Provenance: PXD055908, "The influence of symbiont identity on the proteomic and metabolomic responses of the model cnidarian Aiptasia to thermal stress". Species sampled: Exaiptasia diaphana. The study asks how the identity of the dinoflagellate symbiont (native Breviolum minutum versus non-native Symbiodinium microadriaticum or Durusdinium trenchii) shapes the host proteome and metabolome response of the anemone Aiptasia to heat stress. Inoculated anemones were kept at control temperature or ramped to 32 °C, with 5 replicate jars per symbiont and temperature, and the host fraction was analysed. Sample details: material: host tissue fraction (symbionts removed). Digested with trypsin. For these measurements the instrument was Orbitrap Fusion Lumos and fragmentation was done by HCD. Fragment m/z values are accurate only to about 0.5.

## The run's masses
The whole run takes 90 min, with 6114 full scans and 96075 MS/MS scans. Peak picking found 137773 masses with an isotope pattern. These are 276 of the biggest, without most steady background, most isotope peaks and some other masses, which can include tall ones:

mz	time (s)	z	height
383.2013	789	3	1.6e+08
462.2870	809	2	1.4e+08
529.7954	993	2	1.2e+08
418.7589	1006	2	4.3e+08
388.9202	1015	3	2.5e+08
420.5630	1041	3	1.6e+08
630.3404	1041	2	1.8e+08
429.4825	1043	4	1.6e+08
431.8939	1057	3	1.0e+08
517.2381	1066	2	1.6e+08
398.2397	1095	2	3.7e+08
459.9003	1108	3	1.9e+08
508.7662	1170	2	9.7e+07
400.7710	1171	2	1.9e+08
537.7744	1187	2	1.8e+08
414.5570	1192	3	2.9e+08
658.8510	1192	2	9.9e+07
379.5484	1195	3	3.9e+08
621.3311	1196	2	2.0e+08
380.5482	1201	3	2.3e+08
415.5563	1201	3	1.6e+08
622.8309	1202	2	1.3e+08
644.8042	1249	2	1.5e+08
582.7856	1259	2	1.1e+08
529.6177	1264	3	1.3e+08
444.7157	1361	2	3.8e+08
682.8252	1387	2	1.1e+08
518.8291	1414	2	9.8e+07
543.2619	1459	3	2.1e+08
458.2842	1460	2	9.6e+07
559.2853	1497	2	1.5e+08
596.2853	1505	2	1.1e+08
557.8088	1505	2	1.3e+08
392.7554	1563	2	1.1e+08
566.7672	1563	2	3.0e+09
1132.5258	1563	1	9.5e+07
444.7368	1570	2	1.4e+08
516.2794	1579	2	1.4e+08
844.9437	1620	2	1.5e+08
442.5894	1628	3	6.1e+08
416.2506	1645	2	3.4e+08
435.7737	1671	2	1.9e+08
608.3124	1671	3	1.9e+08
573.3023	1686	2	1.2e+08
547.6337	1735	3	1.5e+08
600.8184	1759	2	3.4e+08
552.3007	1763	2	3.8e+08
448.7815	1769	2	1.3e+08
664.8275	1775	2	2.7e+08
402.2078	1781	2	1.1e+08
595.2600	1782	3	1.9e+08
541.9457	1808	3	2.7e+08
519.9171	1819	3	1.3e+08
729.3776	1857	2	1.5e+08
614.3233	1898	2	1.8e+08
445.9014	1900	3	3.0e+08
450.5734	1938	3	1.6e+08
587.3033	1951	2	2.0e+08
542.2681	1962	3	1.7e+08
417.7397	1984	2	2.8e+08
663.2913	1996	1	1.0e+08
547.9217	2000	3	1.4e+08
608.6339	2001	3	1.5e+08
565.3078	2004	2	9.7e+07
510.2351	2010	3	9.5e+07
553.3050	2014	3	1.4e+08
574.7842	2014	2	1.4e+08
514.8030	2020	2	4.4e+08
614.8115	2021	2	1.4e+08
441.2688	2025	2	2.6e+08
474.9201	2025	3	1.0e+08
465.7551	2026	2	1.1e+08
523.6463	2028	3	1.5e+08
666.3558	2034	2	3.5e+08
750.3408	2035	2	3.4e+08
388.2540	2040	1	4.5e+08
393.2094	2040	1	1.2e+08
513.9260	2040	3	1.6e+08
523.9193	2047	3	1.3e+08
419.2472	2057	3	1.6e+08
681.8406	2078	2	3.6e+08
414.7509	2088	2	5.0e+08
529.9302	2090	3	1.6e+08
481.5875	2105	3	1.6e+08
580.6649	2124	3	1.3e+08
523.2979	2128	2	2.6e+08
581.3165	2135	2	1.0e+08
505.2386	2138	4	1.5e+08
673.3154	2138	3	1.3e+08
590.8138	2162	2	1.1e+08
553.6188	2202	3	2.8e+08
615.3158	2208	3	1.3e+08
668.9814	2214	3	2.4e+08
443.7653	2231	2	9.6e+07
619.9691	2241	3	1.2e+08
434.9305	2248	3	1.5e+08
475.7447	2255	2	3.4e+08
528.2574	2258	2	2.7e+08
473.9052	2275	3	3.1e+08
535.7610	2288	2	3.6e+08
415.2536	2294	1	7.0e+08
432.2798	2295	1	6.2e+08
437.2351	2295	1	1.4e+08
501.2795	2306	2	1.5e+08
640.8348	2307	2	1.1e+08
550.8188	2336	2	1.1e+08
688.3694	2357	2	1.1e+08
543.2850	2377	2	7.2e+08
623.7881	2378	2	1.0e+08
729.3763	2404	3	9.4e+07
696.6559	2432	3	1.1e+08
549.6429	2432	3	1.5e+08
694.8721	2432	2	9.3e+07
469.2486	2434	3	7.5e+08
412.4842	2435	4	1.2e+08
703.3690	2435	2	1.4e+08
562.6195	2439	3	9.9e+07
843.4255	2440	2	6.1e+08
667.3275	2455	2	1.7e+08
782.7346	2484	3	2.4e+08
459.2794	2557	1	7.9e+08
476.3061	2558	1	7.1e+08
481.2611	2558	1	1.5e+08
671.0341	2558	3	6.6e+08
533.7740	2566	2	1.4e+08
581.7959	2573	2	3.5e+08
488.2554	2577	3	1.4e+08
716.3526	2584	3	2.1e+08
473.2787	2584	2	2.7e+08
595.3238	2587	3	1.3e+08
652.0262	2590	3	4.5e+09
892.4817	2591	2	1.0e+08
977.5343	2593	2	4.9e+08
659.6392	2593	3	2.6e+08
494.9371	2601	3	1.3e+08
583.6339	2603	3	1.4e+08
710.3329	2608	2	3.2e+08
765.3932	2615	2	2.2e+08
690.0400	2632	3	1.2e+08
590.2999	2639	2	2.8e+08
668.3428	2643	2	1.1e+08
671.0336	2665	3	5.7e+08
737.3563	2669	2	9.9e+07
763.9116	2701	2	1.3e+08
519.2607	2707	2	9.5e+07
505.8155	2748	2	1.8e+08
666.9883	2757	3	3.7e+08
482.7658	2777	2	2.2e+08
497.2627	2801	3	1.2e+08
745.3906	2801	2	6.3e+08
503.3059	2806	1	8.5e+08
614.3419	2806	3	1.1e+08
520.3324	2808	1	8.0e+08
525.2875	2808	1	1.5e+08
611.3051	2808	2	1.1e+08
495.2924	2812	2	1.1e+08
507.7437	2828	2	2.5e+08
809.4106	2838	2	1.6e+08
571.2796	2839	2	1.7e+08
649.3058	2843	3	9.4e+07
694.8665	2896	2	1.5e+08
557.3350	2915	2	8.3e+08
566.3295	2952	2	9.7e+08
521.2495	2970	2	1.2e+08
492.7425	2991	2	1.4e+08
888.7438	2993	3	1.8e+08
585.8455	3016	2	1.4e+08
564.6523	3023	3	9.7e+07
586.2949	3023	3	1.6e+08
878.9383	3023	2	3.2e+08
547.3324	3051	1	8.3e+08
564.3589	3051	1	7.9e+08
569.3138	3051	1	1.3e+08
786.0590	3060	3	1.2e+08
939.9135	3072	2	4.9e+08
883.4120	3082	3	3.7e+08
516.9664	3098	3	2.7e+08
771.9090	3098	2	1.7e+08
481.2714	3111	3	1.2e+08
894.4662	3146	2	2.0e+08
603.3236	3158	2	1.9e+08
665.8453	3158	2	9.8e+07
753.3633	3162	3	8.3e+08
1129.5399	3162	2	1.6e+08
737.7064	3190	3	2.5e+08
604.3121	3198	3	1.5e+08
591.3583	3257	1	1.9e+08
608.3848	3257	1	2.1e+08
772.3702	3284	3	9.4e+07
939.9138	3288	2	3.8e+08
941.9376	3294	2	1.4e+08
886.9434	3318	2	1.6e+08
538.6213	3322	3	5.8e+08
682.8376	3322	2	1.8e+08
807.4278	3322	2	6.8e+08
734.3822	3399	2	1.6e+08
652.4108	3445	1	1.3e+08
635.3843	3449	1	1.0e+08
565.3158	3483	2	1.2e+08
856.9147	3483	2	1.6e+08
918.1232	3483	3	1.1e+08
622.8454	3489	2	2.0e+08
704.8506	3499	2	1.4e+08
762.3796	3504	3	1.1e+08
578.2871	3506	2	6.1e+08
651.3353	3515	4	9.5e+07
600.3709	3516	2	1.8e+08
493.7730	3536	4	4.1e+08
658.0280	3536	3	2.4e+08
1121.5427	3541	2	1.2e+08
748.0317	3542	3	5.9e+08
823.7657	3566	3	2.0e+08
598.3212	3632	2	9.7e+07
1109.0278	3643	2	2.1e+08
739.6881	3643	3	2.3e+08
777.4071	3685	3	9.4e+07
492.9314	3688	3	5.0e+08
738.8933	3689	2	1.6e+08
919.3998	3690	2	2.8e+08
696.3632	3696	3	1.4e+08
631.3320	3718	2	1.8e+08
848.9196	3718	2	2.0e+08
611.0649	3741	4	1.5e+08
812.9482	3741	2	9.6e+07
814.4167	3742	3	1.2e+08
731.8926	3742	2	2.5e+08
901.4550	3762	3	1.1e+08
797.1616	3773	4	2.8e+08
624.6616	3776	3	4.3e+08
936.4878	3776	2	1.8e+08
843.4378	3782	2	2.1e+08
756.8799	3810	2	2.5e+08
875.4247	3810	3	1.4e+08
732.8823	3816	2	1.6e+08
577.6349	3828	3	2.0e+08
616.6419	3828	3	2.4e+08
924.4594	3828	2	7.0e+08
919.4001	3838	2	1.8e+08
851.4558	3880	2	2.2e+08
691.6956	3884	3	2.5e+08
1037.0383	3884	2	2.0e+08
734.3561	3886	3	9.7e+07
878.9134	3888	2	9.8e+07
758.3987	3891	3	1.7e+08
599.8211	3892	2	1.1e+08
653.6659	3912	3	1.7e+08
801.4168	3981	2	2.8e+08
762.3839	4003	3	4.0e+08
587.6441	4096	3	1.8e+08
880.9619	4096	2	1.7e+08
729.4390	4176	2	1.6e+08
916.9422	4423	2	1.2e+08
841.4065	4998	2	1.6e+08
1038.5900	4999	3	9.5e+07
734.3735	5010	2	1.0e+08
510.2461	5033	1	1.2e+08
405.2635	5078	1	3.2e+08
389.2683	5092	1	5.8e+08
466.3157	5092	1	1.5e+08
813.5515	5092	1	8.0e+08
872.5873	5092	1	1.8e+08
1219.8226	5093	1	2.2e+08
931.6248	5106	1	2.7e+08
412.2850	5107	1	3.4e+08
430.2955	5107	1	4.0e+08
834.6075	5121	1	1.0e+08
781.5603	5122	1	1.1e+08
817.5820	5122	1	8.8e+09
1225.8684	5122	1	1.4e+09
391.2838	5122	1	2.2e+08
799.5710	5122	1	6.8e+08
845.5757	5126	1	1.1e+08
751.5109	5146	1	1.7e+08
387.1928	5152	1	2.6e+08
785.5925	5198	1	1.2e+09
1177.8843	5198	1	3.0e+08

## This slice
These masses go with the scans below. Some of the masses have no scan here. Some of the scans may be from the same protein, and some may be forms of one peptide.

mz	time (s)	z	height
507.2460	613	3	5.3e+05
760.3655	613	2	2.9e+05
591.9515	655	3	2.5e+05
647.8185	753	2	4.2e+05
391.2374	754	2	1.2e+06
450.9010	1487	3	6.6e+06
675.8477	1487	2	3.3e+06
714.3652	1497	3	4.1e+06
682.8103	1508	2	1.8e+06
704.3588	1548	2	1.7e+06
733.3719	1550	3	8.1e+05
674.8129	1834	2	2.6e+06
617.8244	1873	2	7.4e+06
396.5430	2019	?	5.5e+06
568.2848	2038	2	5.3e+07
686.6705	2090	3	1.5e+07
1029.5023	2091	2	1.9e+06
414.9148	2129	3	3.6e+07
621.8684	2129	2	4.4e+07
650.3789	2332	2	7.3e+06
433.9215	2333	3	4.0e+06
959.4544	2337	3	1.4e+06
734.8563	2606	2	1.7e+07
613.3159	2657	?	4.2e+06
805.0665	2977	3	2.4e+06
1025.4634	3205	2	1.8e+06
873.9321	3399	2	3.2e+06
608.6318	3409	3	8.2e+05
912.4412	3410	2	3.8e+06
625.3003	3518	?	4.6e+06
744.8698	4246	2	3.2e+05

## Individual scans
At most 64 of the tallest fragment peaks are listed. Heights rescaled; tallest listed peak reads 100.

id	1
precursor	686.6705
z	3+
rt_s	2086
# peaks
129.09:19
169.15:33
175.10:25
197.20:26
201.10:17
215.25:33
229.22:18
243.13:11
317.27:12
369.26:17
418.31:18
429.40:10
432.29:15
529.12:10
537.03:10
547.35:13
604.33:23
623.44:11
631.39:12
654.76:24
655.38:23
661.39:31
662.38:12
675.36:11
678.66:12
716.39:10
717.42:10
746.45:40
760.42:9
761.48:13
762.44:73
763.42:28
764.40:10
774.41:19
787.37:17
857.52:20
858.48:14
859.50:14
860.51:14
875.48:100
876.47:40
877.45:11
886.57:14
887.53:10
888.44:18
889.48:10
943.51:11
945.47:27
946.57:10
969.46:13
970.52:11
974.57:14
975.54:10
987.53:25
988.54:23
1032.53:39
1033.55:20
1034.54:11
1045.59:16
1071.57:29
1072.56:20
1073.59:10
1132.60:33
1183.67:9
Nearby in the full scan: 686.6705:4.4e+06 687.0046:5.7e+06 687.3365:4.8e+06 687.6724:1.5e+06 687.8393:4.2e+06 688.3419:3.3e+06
Putative peptide: LDEDKDAVTPVITNEAGDR
Confidence: 99%
Source protein: Protein disulfide-isomerase (A0A913YKW8)
Ions assigned: y1 (175.10), y4 (418.31), y5 (547.35), y6 (661.39), y7 (762.44), y8 (875.48), y9 (974.57), y10 (1071.57), b2 (229.22), b6 (716.39), b7 (787.37), b8 (886.57), b9 (987.53), b11 (1183.67), b9-18 (969.46), y6 M+1 (662.38), y7 M+1 (763.42), y8 M+1 (876.47), b8 M+1 (887.53), y9 M+1 (975.54), y10 M+1 (1072.56)

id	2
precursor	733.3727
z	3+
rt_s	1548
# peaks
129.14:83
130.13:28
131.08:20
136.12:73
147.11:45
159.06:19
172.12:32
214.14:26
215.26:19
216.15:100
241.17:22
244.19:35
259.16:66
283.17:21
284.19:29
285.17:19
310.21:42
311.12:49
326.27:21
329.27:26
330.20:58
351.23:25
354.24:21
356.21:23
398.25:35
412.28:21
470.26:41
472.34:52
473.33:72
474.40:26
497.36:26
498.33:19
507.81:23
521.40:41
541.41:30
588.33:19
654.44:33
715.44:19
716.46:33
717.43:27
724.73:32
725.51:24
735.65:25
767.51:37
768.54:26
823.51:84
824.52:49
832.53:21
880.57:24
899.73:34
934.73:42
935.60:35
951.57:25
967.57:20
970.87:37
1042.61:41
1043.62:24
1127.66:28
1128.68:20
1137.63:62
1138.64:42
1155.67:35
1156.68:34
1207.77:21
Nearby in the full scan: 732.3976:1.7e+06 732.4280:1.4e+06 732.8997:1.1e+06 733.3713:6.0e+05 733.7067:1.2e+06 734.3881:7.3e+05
Putative peptide: (+57.02)-SNAASVDGKQDSTILIEQHK
Confidence: 75%
Source protein: Uncharacterized protein (A0A913XJ28), if the peptide is right
Ions assigned: y1 (147.11), y2 (284.19), y3 (412.28), y4 (541.41), y5 (654.44), y6 (767.51), y7 (880.57), y16^2+ (899.73), y18^2+ (970.87), b2 (259.16), b3 (330.20), b14^2+ (716.46), y1-18 (129.14), b2-18 (241.17), b5-18 (470.26)

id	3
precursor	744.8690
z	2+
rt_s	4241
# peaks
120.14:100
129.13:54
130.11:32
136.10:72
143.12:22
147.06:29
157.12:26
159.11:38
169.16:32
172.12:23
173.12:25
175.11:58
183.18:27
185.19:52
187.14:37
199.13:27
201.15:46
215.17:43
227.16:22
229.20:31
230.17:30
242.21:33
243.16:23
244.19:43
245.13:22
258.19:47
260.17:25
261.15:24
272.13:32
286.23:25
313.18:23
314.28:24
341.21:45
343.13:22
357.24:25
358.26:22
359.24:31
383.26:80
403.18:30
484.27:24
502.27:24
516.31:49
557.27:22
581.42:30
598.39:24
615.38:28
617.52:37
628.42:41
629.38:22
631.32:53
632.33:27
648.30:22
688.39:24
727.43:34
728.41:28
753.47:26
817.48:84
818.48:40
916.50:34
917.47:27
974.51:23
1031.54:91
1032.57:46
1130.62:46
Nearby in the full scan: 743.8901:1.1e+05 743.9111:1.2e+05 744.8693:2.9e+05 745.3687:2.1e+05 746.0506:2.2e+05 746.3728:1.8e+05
Putative peptide: VDGSVDVWDLLDR
Confidence: 99%
Source protein: WD repeat-containing protein 63 (A0A913YBX6)
Ions assigned: y1 (175.11), y3 (403.18), y4 (516.31), y5 (631.32), y6 (817.48), y7 (916.50), y8 (1031.54), y9 (1130.62), b2 (215.17), b3 (272.13), b4 (359.24), y1-18 (157.12), b4-18 (341.21), a2 (187.14), a3 (244.19), W immonium (159.11), y5 M+1 (632.33), y6 M+1 (818.48), y8 M+1 (1032.57)

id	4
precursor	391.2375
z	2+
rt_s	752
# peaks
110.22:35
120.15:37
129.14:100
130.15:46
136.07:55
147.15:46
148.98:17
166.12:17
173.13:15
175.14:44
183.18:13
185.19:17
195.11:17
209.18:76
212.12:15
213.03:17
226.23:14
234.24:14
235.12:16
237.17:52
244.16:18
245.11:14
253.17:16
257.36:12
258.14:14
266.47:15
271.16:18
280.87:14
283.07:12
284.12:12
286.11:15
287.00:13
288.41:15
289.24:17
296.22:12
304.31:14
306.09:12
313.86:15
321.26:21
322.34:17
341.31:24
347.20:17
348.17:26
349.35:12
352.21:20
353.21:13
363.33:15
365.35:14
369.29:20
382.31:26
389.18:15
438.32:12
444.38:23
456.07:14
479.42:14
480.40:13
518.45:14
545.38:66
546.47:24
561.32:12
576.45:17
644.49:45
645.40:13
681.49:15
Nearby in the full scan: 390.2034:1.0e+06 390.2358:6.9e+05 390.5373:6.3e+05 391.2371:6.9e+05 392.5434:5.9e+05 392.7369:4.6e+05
Putative peptide: HVTGVLR
Confidence: 65%
Source protein: Counting factor associated protein D-like (A0A913Y4P5), if the peptide is right
Ions assigned: y1 (175.14), y4 (444.38), y5 (545.38), y6 (644.49), b2 (237.17), y2-17 (271.16), y3-18 (369.29), a2 (209.18), precursor-18^2+ (382.31), y5 M+1 (546.47), y6 M+1 (645.40)

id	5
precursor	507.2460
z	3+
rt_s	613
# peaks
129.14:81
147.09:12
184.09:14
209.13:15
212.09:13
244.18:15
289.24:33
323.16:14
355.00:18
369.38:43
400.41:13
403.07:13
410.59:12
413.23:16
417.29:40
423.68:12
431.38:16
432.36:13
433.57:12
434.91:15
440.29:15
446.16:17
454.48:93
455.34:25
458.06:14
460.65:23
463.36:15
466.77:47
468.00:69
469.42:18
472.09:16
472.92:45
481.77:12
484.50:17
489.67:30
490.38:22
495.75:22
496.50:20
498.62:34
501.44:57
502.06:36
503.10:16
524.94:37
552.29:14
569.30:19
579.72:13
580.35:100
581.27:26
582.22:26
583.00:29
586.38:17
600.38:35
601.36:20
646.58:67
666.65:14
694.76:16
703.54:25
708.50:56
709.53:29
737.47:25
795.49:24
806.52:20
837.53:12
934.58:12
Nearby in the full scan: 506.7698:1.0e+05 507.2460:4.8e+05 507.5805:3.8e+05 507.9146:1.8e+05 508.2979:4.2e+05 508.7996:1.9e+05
Putative peptide: NNKDNPEKYQGGR
Confidence: 99%
Source protein: Protein disulfide-isomerase (A0A913YKW8)
Ions assigned: y3 (289.24), y4 (417.29), y5 (580.35), y6 (708.50), y6^2+ (355.00), y7 (837.53), y8 (934.58), y8^2+ (468.00), y9^2+ (524.94), y11^2+ (646.58), y12^2+ (703.54), b4 (472.09), b5 (586.38), b9^2+ (552.29), b2-17 (212.09), b5-17 (569.30), precursor-18^3+ (501.44), y5 M+1 (581.27), y6 M+1 (709.53)

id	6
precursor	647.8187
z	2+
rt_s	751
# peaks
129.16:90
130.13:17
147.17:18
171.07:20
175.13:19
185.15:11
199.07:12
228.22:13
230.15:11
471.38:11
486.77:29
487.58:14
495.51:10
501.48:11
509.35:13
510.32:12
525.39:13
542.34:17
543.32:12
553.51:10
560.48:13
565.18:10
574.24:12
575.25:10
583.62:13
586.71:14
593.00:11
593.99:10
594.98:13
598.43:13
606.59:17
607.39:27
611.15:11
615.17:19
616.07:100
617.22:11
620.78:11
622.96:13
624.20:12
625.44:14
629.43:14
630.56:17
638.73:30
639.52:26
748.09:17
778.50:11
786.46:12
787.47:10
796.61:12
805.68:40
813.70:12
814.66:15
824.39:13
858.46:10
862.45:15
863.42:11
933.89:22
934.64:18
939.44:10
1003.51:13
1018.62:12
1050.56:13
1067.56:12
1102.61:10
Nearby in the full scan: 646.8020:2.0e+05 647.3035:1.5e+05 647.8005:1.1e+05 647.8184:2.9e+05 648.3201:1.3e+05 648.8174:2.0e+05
Putative peptide: KVQDSLDQSM(+15.99)K
Confidence: 99%
Source protein: Uncharacterized protein (A0A913XJ28)
Ions assigned: y1 (147.17), y4 (509.35), y7 (824.39), y8 (939.44), y9 (1067.56), b2 (228.22), b4 (471.38), b7 (786.46), y1-18 (129.16), precursor-18^2+ (638.73)

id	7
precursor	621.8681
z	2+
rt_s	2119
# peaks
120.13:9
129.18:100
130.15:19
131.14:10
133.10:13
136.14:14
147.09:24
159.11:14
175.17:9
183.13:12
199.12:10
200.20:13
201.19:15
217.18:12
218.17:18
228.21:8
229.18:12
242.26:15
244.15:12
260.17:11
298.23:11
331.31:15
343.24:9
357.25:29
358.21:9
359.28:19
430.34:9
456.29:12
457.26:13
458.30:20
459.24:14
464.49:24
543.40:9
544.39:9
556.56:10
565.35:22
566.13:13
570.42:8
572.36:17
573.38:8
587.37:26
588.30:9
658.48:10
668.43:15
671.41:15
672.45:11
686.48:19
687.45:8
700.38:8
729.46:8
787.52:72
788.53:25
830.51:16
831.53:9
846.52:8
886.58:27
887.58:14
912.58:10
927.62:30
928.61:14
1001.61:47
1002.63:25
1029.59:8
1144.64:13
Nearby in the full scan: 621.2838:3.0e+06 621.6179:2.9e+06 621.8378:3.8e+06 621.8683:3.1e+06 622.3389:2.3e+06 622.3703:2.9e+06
Putative peptide: LKDVEDIVIAK
Confidence: 99%
Source protein: Protein disulfide-isomerase (A0A913YKW8)
Ions assigned: y1 (147.09), y2 (218.17), y3 (331.31), y4 (430.34), y5 (543.40), y6 (658.48), y7 (787.52), y8 (886.58), y9 (1001.61), y10^2+ (565.35), b2 (242.26), b3 (357.25), b4 (456.29), b6 (700.38), b8 (912.58), y1-18 (129.18), y2-18 (200.20), y2-17 (201.19), b3 M+1 (358.21), y7 M+1 (788.53), y8 M+1 (887.58), y9 M+1 (1002.63)

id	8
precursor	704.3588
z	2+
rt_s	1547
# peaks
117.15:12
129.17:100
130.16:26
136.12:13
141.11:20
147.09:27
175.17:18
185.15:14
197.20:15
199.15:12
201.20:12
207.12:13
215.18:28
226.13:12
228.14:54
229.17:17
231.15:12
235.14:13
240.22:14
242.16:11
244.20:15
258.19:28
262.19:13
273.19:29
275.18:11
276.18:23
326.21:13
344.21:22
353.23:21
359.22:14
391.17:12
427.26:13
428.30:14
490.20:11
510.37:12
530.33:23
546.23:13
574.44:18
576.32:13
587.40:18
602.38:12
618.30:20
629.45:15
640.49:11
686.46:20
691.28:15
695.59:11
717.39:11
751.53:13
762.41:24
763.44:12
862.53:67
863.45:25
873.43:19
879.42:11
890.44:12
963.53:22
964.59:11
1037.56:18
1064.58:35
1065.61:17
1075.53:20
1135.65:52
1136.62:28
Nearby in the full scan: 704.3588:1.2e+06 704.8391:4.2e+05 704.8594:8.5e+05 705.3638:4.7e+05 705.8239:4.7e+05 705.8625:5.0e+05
Putative peptide: (+57.02)-SKATTPFNLDEK
Confidence: 70%
Source protein: Protein disulfide-isomerase (A0A913YKW8), if the peptide is right
Ions assigned: y1 (147.09), y2 (276.18), y3 (391.17), y5 (618.30), y7 (862.53), y8 (963.53), y9 (1064.58), y10 (1135.65), b2 (273.19), b3 (344.21), b5 (546.23), y1-18 (129.17), y2-18 (258.19), b3-18 (326.21), b4-18 (427.26), b4-17 (428.30), a1 (117.15), a7 (762.41), precursor-18^2+ (695.59), y7 M+1 (863.45), y8 M+1 (964.59), y9 M+1 (1065.61), y10 M+1 (1136.62)

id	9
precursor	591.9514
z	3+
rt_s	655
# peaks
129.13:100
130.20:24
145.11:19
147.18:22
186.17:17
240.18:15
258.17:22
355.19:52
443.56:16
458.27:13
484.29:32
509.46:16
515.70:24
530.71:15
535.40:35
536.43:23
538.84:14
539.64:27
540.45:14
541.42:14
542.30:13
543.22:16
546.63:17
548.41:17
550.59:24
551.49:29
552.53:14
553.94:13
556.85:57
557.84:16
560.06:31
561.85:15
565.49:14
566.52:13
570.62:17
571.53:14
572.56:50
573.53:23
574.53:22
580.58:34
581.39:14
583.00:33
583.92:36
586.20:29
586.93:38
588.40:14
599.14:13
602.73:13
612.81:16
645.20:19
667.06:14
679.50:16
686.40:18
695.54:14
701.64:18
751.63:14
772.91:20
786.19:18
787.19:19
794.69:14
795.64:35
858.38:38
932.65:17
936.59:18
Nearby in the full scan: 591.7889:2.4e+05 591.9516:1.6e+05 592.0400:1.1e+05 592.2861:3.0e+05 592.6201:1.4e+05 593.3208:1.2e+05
Putative peptide: ANAGKSNDTKDN(+0.98)DGLPR
Confidence: 40%
Source protein: WD repeat-containing protein 63 (A0A913YBX6), if the peptide is right
Ions assigned: y7 (787.19), y8^2+ (458.27), b2 (186.17), b14^2+ (695.54), b3-17 (240.18), y12^2+ or b13^2+ (667.06), precursor-18^3+ (586.20)

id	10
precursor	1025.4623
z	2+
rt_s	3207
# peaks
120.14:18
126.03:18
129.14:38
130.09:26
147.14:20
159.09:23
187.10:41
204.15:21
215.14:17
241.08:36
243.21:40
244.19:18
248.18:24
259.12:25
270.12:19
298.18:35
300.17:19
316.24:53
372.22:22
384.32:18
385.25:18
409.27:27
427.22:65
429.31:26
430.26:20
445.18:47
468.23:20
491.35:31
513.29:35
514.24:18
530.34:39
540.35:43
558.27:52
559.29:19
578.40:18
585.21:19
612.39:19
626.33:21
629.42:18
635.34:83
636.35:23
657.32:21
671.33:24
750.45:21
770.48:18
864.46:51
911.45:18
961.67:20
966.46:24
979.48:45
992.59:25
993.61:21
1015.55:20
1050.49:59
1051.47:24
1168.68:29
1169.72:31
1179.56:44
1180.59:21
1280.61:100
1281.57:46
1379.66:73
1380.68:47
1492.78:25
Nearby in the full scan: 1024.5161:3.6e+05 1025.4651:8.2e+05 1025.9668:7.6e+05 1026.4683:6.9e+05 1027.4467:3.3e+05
Putative peptide: EGEELIVTEADNDGSGWTK
Confidence: 99%
Source protein: Uncharacterized protein (A0A913XJ28)
Ions assigned: y1 (147.14), y2 (248.18), y4 (491.35), y5 (578.40), y6 (635.34), y7 (750.45), y8 (864.46), y9 (979.48), y10 (1050.49), y11 (1179.56), y12 (1280.61), y13 (1379.66), y14 (1492.78), b2 (187.10), b3 (316.24), b4 (445.18), b5 (558.27), b6 (671.33), b7 (770.48), y1-18 (129.14), b3-18 (298.18), b4-18 (427.22), b5-18 (540.35), b11-18 (1168.68), a5 (530.34), b5 M+1 (559.29), y6 M+1 (636.35), y10 M+1 (1051.47), y11 M+1 (1180.59), y12 M+1 (1281.57), y13 M+1 (1380.68)

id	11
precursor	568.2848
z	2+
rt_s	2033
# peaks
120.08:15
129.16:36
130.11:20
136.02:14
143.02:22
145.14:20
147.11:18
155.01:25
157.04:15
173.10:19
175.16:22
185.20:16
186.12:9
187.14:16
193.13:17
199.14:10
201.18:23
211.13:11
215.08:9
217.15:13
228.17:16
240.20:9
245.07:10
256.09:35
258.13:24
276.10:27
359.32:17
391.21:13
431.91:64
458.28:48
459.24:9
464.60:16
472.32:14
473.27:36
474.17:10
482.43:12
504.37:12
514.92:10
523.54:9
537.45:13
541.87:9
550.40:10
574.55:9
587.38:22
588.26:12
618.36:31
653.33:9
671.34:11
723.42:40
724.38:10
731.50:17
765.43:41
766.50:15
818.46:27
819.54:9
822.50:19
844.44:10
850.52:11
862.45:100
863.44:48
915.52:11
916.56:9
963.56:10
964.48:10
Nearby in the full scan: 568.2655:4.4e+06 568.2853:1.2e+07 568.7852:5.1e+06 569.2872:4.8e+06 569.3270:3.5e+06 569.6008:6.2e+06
Putative peptide: ATTPFNLDEK
Confidence: 99%
Source protein: Protein disulfide-isomerase (A0A913YKW8)
Ions assigned: y1 (147.11), y2 (276.10), y3 (391.21), y4 (504.37), y5 (618.36), y6 (765.43), y7 (862.45), y7^2+ (431.91), y8 (963.56), y8^2+ (482.43), b2 (173.10), y1-18 (129.16), y2-18 (258.13), y7-18 (844.44), y8-18^2+ (473.27), b2-18 (155.01), b3-18 (256.09), a2 (145.14), F immonium (120.08), y6 M+1 (766.50), y7 M+1 (863.44)

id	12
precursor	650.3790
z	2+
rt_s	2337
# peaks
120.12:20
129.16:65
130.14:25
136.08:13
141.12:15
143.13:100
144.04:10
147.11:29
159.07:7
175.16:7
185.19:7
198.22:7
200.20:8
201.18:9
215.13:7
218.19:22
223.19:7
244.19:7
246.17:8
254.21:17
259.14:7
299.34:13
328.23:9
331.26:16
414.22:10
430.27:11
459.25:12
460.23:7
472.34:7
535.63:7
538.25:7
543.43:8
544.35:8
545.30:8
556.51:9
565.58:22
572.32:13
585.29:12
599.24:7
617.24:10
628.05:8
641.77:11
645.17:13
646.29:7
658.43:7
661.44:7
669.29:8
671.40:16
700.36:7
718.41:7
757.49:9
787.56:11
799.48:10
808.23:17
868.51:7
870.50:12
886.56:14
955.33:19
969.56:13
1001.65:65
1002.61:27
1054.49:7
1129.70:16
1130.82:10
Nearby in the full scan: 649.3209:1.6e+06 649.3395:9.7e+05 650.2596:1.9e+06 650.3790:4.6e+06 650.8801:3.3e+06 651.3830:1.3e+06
Against scan 7, this peptide measures about 57.02 Da heavier. Shared peaks include that scan's y3, y4, y5, y6, y7, y8, y9 and y10^2+. Shifted by that mass: that scan's b2 to 299.34, b3 to 414.22, b6 to 757.49, b8 to 969.56.
Putative peptide: (+57.02)-LKDVEDIVIAK
Confidence: 90%
Source protein: Protein disulfide-isomerase (A0A913YKW8)
Ions assigned: y1 (147.11), y2 (218.19), y3 (331.26), y4 (430.27), y5 (543.43), y6 (658.43), y7 (787.56), y8 (886.56), y9 (1001.65), y10 (1129.70), y10^2+ (565.58), b2 (299.34), b3 (414.22), b6 (757.49), b7 (870.50), b8 (969.56), y1-18 (129.16), y2-18 (200.20), y2-17 (201.18), y8-18 (868.51), y10-18^2+ (556.51), a1 (143.13), y9 M+1 (1002.61), y10 M+1 (1130.82)

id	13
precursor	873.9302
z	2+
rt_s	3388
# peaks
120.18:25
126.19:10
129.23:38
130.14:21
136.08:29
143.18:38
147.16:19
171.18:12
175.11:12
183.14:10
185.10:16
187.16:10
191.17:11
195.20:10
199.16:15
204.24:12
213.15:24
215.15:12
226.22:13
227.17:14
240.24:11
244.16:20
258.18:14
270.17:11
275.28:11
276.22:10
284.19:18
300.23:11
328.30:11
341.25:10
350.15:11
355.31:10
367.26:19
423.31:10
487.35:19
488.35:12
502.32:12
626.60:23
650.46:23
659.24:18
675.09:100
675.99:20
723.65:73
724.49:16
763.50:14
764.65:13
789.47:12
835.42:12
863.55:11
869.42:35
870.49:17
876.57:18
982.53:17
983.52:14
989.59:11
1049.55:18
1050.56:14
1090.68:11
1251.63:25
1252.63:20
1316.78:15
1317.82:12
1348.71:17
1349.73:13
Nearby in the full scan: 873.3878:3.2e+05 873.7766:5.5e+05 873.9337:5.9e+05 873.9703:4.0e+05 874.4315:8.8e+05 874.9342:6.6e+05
Putative peptide: TSLPPPGDIPFEEYGK
Confidence: 99%
Source protein: Uncharacterized protein (A0A913XJ28)
Ions assigned: y1 (147.16), y2 (204.24), y3 (367.26), y7 (869.42), y8 (982.53), y12 (1348.71), y12^2+ (675.09), y13^2+ (723.65), b7 (650.46), y1-18 (129.23), y2-17 (187.16), b2-18 (171.18), b3-18 (284.19), y11 or b12 (1251.63), F immonium (120.18), Y immonium (136.08), y7 M+1 (870.49), y12 M+1 (1349.73)

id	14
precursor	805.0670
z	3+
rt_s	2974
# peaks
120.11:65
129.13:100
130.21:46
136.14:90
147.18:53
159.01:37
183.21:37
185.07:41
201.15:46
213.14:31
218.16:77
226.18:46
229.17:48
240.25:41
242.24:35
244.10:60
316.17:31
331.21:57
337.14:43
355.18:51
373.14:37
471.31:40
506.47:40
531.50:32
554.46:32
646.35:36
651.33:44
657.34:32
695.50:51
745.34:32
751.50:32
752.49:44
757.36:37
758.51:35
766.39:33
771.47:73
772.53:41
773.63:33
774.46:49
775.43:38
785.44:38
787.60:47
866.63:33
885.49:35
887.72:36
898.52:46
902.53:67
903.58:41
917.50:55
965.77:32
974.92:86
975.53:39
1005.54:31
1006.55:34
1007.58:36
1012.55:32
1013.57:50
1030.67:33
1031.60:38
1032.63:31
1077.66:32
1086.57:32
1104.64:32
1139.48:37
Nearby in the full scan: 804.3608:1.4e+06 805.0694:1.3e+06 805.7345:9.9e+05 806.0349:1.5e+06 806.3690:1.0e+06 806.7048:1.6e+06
Putative peptide: no peptide assigned

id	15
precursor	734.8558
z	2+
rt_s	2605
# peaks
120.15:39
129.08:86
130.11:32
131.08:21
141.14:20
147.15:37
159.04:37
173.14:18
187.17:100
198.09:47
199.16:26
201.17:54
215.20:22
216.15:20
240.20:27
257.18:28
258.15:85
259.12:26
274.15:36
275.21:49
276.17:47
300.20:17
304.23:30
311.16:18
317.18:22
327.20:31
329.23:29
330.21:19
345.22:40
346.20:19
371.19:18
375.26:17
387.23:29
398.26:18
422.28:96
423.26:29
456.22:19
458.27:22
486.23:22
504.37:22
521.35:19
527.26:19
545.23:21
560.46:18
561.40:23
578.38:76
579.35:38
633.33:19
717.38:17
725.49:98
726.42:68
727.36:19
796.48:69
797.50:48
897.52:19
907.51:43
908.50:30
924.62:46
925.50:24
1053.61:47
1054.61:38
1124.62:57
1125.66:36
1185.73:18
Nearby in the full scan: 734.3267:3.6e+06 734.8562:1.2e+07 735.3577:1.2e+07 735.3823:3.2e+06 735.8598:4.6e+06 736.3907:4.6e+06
Putative peptide: ASGEAEQAFGVFQK
Confidence: 99%
Source protein: Uncharacterized protein (A0A913XJ28)
Ions assigned: y1 (147.15), y2 (275.21), y3 (422.28), y4 (521.35), y5 (578.38), y6 (725.49), y7 (796.48), y8 (924.62), y9 (1053.61), y10 (1124.62), b2 (159.04), b3 (216.15), b4 (345.22), b6 (545.23), y2-18 (257.18), y4-17 (504.37), y5-18 (560.46), y5-17 (561.40), b2-18 (141.14), b3-18 (198.09), b4-18 (327.20), b5-18 (398.26), b6-18 (527.26), a4 (317.18), F immonium (120.15), y3 M+1 (423.26), y5 M+1 (579.35), y8 M+1 (925.50), y9 M+1 (1054.61), y10 M+1 (1125.66)

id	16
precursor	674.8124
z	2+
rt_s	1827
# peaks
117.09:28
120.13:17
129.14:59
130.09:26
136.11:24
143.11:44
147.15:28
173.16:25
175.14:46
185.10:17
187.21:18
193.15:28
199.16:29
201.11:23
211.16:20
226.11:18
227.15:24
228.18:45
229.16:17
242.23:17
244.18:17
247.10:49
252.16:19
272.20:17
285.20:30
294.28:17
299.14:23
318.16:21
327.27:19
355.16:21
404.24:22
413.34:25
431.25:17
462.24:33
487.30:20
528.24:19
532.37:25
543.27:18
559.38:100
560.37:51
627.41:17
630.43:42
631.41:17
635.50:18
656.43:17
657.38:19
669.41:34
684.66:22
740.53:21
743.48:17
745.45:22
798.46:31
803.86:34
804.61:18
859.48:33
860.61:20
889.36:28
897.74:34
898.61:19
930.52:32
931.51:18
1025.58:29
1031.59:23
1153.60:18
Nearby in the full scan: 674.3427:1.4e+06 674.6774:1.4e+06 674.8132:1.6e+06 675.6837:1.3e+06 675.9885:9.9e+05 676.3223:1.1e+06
Putative peptide: MDATANDAPPAFK
Confidence: 99%
Source protein: Protein disulfide-isomerase (A0A913YKW8)
Ions assigned: y1 (147.15), y2 (294.28), y4 (462.24), y5 (559.38), y6 (630.43), y7 (745.45), y8 (859.48), y9 (930.52), y10 (1031.59), b2 (247.10), b3 (318.16), y1-18 (129.14), F immonium (120.13), y6 M+1 (631.41), y8 M+1 (860.61), y9 M+1 (931.51)

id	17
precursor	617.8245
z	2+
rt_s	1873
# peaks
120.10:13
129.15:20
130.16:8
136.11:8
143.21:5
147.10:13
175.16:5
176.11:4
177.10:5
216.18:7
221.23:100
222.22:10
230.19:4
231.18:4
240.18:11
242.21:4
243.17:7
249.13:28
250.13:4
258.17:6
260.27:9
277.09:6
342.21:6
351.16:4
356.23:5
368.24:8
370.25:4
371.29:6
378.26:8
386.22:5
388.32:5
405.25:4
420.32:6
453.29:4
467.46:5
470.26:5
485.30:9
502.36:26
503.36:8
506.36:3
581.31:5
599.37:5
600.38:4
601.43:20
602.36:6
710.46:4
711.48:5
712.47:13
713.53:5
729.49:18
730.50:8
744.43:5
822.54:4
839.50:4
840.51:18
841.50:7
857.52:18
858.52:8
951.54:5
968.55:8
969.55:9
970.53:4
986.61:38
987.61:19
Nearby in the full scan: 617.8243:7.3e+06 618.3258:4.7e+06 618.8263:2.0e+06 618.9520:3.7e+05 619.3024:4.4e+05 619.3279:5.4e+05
Putative peptide: TFEQQVNQLK
Confidence: 99%
Source protein: Uncharacterized protein (A0A913XJ28)
Ions assigned: y1 (147.10), y2 (260.27), y3 (388.32), y4 (502.36), y5 (601.43), y6 (729.49), y7 (857.52), y8 (986.61), b2 (249.13), b3 (378.26), b4 (506.36), y1-18 (129.15), y2-18 (242.21), y3-18 (370.25), y3-17 (371.29), y4-17 (485.30), y6-18 (711.48), y6-17 (712.47), y7-18 (839.50), y7-17 (840.51), y8-18 (968.55), y8-17 (969.55), b2-18 (231.18), a2 (221.23), F immonium (120.10), y4 M+1 (503.36), y5 M+1 (602.36), y6-17 M+1 (713.53), y6 M+1 (730.50), y7-17 M+1 (841.50), y7 M+1 (858.52), y8-17 M+1 (970.53), y8 M+1 (987.61)

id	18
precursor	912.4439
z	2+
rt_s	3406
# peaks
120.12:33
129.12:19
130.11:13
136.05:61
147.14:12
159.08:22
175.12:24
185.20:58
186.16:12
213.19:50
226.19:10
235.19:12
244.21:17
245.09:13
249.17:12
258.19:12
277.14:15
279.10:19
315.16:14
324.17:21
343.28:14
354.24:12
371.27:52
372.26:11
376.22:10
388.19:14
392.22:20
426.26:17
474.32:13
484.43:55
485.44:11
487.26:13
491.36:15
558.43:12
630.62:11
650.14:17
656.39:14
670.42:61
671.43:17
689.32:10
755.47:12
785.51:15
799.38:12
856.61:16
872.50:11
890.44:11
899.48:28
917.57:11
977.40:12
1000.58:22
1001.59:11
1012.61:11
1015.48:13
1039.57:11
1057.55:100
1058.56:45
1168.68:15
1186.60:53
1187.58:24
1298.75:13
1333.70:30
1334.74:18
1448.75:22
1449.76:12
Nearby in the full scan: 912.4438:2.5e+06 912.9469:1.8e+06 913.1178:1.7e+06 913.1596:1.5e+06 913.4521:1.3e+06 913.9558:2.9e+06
Putative peptide: VLYDFEGTNDGELPVR
Confidence: 99%
Source protein: Uncharacterized protein (A0A913XJ28)
Ions assigned: y1 (175.12), y3 (371.27), y4 (484.43), y6 (670.42), y7 (785.51), y8 (899.48), y9 (1000.58), y10 (1057.55), y11 (1186.60), y12 (1333.70), y13 (1448.75), b2 (213.19), b3 (376.22), b4 (491.36), y3-17 (354.24), a2 (185.20), b9 or y10-18 (1039.57), F immonium (120.12), Y immonium (136.05), y3 M+1 (372.26), y4 M+1 (485.44), y6 M+1 (671.43), y9 M+1 (1001.59), y10 M+1 (1058.56), y11 M+1 (1187.58), y12 M+1 (1334.74), y13 M+1 (1449.76)

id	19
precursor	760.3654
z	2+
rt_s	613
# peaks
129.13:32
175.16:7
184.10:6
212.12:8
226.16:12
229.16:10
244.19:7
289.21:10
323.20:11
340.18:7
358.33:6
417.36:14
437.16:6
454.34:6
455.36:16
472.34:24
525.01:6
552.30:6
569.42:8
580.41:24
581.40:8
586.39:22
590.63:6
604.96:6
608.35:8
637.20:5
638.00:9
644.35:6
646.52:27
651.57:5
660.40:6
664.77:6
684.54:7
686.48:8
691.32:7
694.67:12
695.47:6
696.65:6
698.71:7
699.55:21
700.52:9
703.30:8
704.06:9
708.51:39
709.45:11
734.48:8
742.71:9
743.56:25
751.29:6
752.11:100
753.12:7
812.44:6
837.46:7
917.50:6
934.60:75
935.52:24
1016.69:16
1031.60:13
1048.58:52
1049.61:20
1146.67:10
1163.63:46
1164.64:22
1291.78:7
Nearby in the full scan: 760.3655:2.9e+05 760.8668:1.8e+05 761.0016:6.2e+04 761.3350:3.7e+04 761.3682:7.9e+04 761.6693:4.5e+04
The same neutral mass as scan 5, in a different charge state and at about the same time. The peaks in common include that scan's y3, y4, y5, y6, y7, y8, y9^2+ and y11^2+.
Putative peptide: NNKDNPEKYQGGR
Confidence: 99%
Source protein: Protein disulfide-isomerase (A0A913YKW8)
Ions assigned: y1 (175.16), y3 (289.21), y4 (417.36), y5 (580.41), y6 (708.51), y7 (837.46), y8 (934.60), y9 (1048.58), y9^2+ (525.01), y10 (1163.63), y11 (1291.78), y11^2+ (646.52), b2 (229.16), b4 (472.34), b5 (586.39), b7 (812.44), y8-17 (917.50), y9-17 (1031.60), y10-17 (1146.67), y12-18^2+ (694.67), b2-17 (212.12), b3-17 (340.18), b4-18 (454.34), b4-17 (455.36), b5-17 (569.42), y5 M+1 (581.40), y6 M+1 (709.45), y8 M+1 (935.52), y9 M+1 (1049.61), y10 M+1 (1164.64)

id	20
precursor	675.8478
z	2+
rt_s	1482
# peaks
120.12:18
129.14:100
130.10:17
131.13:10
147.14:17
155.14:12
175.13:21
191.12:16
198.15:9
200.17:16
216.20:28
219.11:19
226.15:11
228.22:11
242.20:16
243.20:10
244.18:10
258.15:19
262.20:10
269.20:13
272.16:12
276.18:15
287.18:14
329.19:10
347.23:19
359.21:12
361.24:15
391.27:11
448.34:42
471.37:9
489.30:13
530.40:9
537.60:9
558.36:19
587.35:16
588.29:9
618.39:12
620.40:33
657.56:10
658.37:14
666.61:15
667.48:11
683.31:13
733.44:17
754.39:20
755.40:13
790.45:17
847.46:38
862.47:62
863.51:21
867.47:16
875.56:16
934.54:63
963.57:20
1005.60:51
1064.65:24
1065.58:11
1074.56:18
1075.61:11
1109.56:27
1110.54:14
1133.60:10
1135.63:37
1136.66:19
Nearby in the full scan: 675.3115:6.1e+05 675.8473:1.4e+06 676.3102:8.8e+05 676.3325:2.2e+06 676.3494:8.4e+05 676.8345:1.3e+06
Relative to scan 11, this peptide measures about 215.13 Da heavier. The peaks in common include that scan's y1, y2, y3, y5, y7 and y8.
Putative peptide: SKATTPFNLDEK
Confidence: 99%
Source protein: Protein disulfide-isomerase (A0A913YKW8)
Ions assigned: y1 (147.14), y2 (276.18), y3 (391.27), y5 (618.39), y7 (862.47), y8 (963.57), y9 (1064.65), y10 (1135.63), b2 (216.20), b3 (287.18), b5 (489.30), b7 (733.44), b8 (847.46), y1-18 (129.14), b2-18 (198.15), b3-18 (269.20), b5-18 (471.37), a6 (558.36), F immonium (120.12), y7 M+1 (863.51), y9 M+1 (1065.58), y10 M+1 (1136.66)

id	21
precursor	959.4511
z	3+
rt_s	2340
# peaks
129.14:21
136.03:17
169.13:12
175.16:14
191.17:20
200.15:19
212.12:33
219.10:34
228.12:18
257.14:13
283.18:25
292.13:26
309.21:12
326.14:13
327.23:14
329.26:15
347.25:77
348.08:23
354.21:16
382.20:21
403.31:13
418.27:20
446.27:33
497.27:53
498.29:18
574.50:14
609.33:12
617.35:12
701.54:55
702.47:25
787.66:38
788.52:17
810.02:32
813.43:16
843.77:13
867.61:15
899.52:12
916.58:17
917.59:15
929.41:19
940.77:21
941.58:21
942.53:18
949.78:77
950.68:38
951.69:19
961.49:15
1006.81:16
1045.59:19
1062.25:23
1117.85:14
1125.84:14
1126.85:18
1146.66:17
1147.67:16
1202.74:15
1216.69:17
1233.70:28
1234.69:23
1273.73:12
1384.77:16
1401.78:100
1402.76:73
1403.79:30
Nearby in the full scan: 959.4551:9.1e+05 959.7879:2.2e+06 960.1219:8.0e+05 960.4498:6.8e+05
Putative peptide: M(+15.99)AQVYQQNPNLGDPASTEEGLRENAK
Confidence: 99%
Source protein: Uncharacterized protein (A0A913XJ28)
Ions assigned: y5^2+ (309.21), y8 (916.58), y9 (1045.59), y10 (1146.66), y11 (1233.70), y13 (1401.78), y13^2+ (701.54), y18^2+ (949.78), y19^2+ (1006.81), b2 (219.10), b3 (347.25), b4 (446.27), b5 (609.33), y1-18 (129.14), y2-18 (200.15), y8-17 (899.52), y13-17 (1384.77), b3-18 (329.26), b8-18 (961.49), b15-18^2+ (813.43), a2 (191.17), a4 (418.27), y5 or y11^2+ (617.35), y15^2+ or y7 (787.66), Y immonium (136.03), y11 M+1 (1234.69), y13 M+1 (1402.76)

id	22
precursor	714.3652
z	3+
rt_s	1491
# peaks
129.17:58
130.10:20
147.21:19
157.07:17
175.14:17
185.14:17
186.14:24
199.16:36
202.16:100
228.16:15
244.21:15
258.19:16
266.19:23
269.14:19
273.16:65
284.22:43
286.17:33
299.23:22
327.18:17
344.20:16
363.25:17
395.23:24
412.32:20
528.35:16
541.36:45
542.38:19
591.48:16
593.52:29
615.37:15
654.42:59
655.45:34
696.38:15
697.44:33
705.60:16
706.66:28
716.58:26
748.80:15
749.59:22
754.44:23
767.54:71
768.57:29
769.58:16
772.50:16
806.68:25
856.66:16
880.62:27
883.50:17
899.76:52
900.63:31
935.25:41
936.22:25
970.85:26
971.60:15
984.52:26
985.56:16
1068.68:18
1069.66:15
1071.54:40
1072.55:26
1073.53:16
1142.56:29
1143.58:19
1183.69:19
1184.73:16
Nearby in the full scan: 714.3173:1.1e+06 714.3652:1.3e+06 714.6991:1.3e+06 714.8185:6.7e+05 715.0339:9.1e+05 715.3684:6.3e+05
Putative peptide: SNAASVDGKQDSTILIEQHK
Confidence: 99%
Source protein: Uncharacterized protein (A0A913XJ28)
Ions assigned: y1 (147.21), y2 (284.22), y3 (412.32), y4 (541.36), y5 (654.42), y6 (767.54), y7 (880.62), y9 (1068.68), y10 (1183.69), y14^2+ (806.68), y16^2+ (899.76), y17^2+ (935.25), y18^2+ (970.85), b2 (202.16), b3 (273.16), b4 (344.20), y1-18 (129.17), y2-18 (266.19), y3-17 (395.23), b2-17 (185.14), b4-17 (327.18), b11-18^2+ (528.35), b12-18 (1142.56), y4 M+1 (542.38), y6 M+1 (768.57), y9 M+1 (1069.66), b12-18 M+1 (1143.58), y10 M+1 (1184.73)

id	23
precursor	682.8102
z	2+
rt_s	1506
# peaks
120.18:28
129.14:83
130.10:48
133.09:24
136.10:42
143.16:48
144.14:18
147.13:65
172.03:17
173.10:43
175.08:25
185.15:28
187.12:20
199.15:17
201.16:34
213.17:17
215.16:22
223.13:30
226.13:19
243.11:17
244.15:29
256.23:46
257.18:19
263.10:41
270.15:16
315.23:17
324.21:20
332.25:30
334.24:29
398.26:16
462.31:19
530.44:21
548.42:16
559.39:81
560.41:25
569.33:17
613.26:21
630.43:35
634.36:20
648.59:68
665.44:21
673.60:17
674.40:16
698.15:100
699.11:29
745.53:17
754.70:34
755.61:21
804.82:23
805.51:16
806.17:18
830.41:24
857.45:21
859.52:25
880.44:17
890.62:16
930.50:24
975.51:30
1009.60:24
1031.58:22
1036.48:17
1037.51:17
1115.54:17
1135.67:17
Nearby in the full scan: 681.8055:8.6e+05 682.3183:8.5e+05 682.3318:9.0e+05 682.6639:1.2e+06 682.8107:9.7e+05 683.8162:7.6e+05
Against scan 16, this peptide measures about 16.00 Da heavier. Recurring here: scan 16's y1, y4, y5, y6, y7, y8, y9 and y10. Shifted by that mass: scan 16's b2 to 263.10, b3 to 334.24.
Putative peptide: M(+15.99)DATANDAPPAFK
Confidence: 99%
Source protein: Protein disulfide-isomerase (A0A913YKW8)
Ions assigned: y1 (147.13), y4 (462.31), y5 (559.39), y6 (630.43), y7 (745.53), y8 (859.52), y9 (930.50), y10 (1031.58), b2 (263.10), b3 (334.24), y1-18 (129.14), F immonium (120.18), y5 M+1 (560.41)

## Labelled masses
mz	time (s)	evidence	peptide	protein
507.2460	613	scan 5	NNKDNPEKYQGGR	Protein disulfide-isomerase (A0A913YKW8)
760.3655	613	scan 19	NNKDNPEKYQGGR	Protein disulfide-isomerase (A0A913YKW8)
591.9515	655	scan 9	ANAGKSNDTKDN(+0.98)DGLPR (only a guess)	WD repeat-containing protein 63 (A0A913YBX6), if the peptide is right
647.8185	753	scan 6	KVQDSLDQSM(+15.99)K	Uncharacterized protein (A0A913XJ28)
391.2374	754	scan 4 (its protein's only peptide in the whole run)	HVTGVLR (uncertain)	Counting factor associated protein D-like (A0A913Y4P5), if the peptide is right (rests on one peptide)
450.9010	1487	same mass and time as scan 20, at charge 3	SKATTPFNLDEK	Protein disulfide-isomerase (A0A913YKW8)
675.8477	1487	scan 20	SKATTPFNLDEK	Protein disulfide-isomerase (A0A913YKW8)
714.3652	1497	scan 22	SNAASVDGKQDSTILIEQHK	Uncharacterized protein (A0A913XJ28)
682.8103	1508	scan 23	M(+15.99)DATANDAPPAFK	Protein disulfide-isomerase (A0A913YKW8)
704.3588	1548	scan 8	(+57.02)-SKATTPFNLDEK (uncertain)	Protein disulfide-isomerase (A0A913YKW8), if the peptide is right
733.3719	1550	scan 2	(+57.02)-SNAASVDGKQDSTILIEQHK (uncertain)	Uncharacterized protein (A0A913XJ28), if the peptide is right
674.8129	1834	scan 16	MDATANDAPPAFK	Protein disulfide-isomerase (A0A913YKW8)
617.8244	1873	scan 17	TFEQQVNQLK	Uncharacterized protein (A0A913XJ28)
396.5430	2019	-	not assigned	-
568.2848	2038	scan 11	ATTPFNLDEK	Protein disulfide-isomerase (A0A913YKW8)
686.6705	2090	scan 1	LDEDKDAVTPVITNEAGDR	Protein disulfide-isomerase (A0A913YKW8)
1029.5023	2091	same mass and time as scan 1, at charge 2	LDEDKDAVTPVITNEAGDR	Protein disulfide-isomerase (A0A913YKW8)
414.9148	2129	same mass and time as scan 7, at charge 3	LKDVEDIVIAK	Protein disulfide-isomerase (A0A913YKW8)
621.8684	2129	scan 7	LKDVEDIVIAK	Protein disulfide-isomerase (A0A913YKW8)
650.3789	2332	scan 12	(+57.02)-LKDVEDIVIAK	Protein disulfide-isomerase (A0A913YKW8)
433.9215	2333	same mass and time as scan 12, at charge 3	(+57.02)-LKDVEDIVIAK	Protein disulfide-isomerase (A0A913YKW8)
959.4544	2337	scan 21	M(+15.99)AQVYQQNPNLGDPASTEEGLRENAK	Uncharacterized protein (A0A913XJ28)
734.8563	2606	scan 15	ASGEAEQAFGVFQK	Uncharacterized protein (A0A913XJ28)
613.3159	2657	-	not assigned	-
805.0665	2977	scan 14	not assigned	-
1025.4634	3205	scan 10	EGEELIVTEADNDGSGWTK	Uncharacterized protein (A0A913XJ28)
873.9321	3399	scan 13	TSLPPPGDIPFEEYGK	Uncharacterized protein (A0A913XJ28)
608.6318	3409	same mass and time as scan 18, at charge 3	VLYDFEGTNDGELPVR	Uncharacterized protein (A0A913XJ28)
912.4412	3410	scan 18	VLYDFEGTNDGELPVR	Uncharacterized protein (A0A913XJ28)
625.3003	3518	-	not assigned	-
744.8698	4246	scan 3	VDGSVDVWDLLDR	WD repeat-containing protein 63 (A0A913YBX6)

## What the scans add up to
- Scans 1, 5, 7, 11, 12, 16, 19, 20 and 23: 6 peptides of Protein disulfide-isomerase (A0A913YKW8). These scans cover residues 1146-1164, 1250-1273, 1286-1298 and 1309-1320 of its 1328 residues. Scan 8 may belong here too.
- Scans 6, 10, 13, 15, 17, 18, 21 and 22: 8 peptides of Uncharacterized protein (A0A913XJ28). These scans cover residues 119-129, 141-154, 251-286, 339-348, 357-382 and 461-495 of its 515 residues. Scan 2 may belong here too.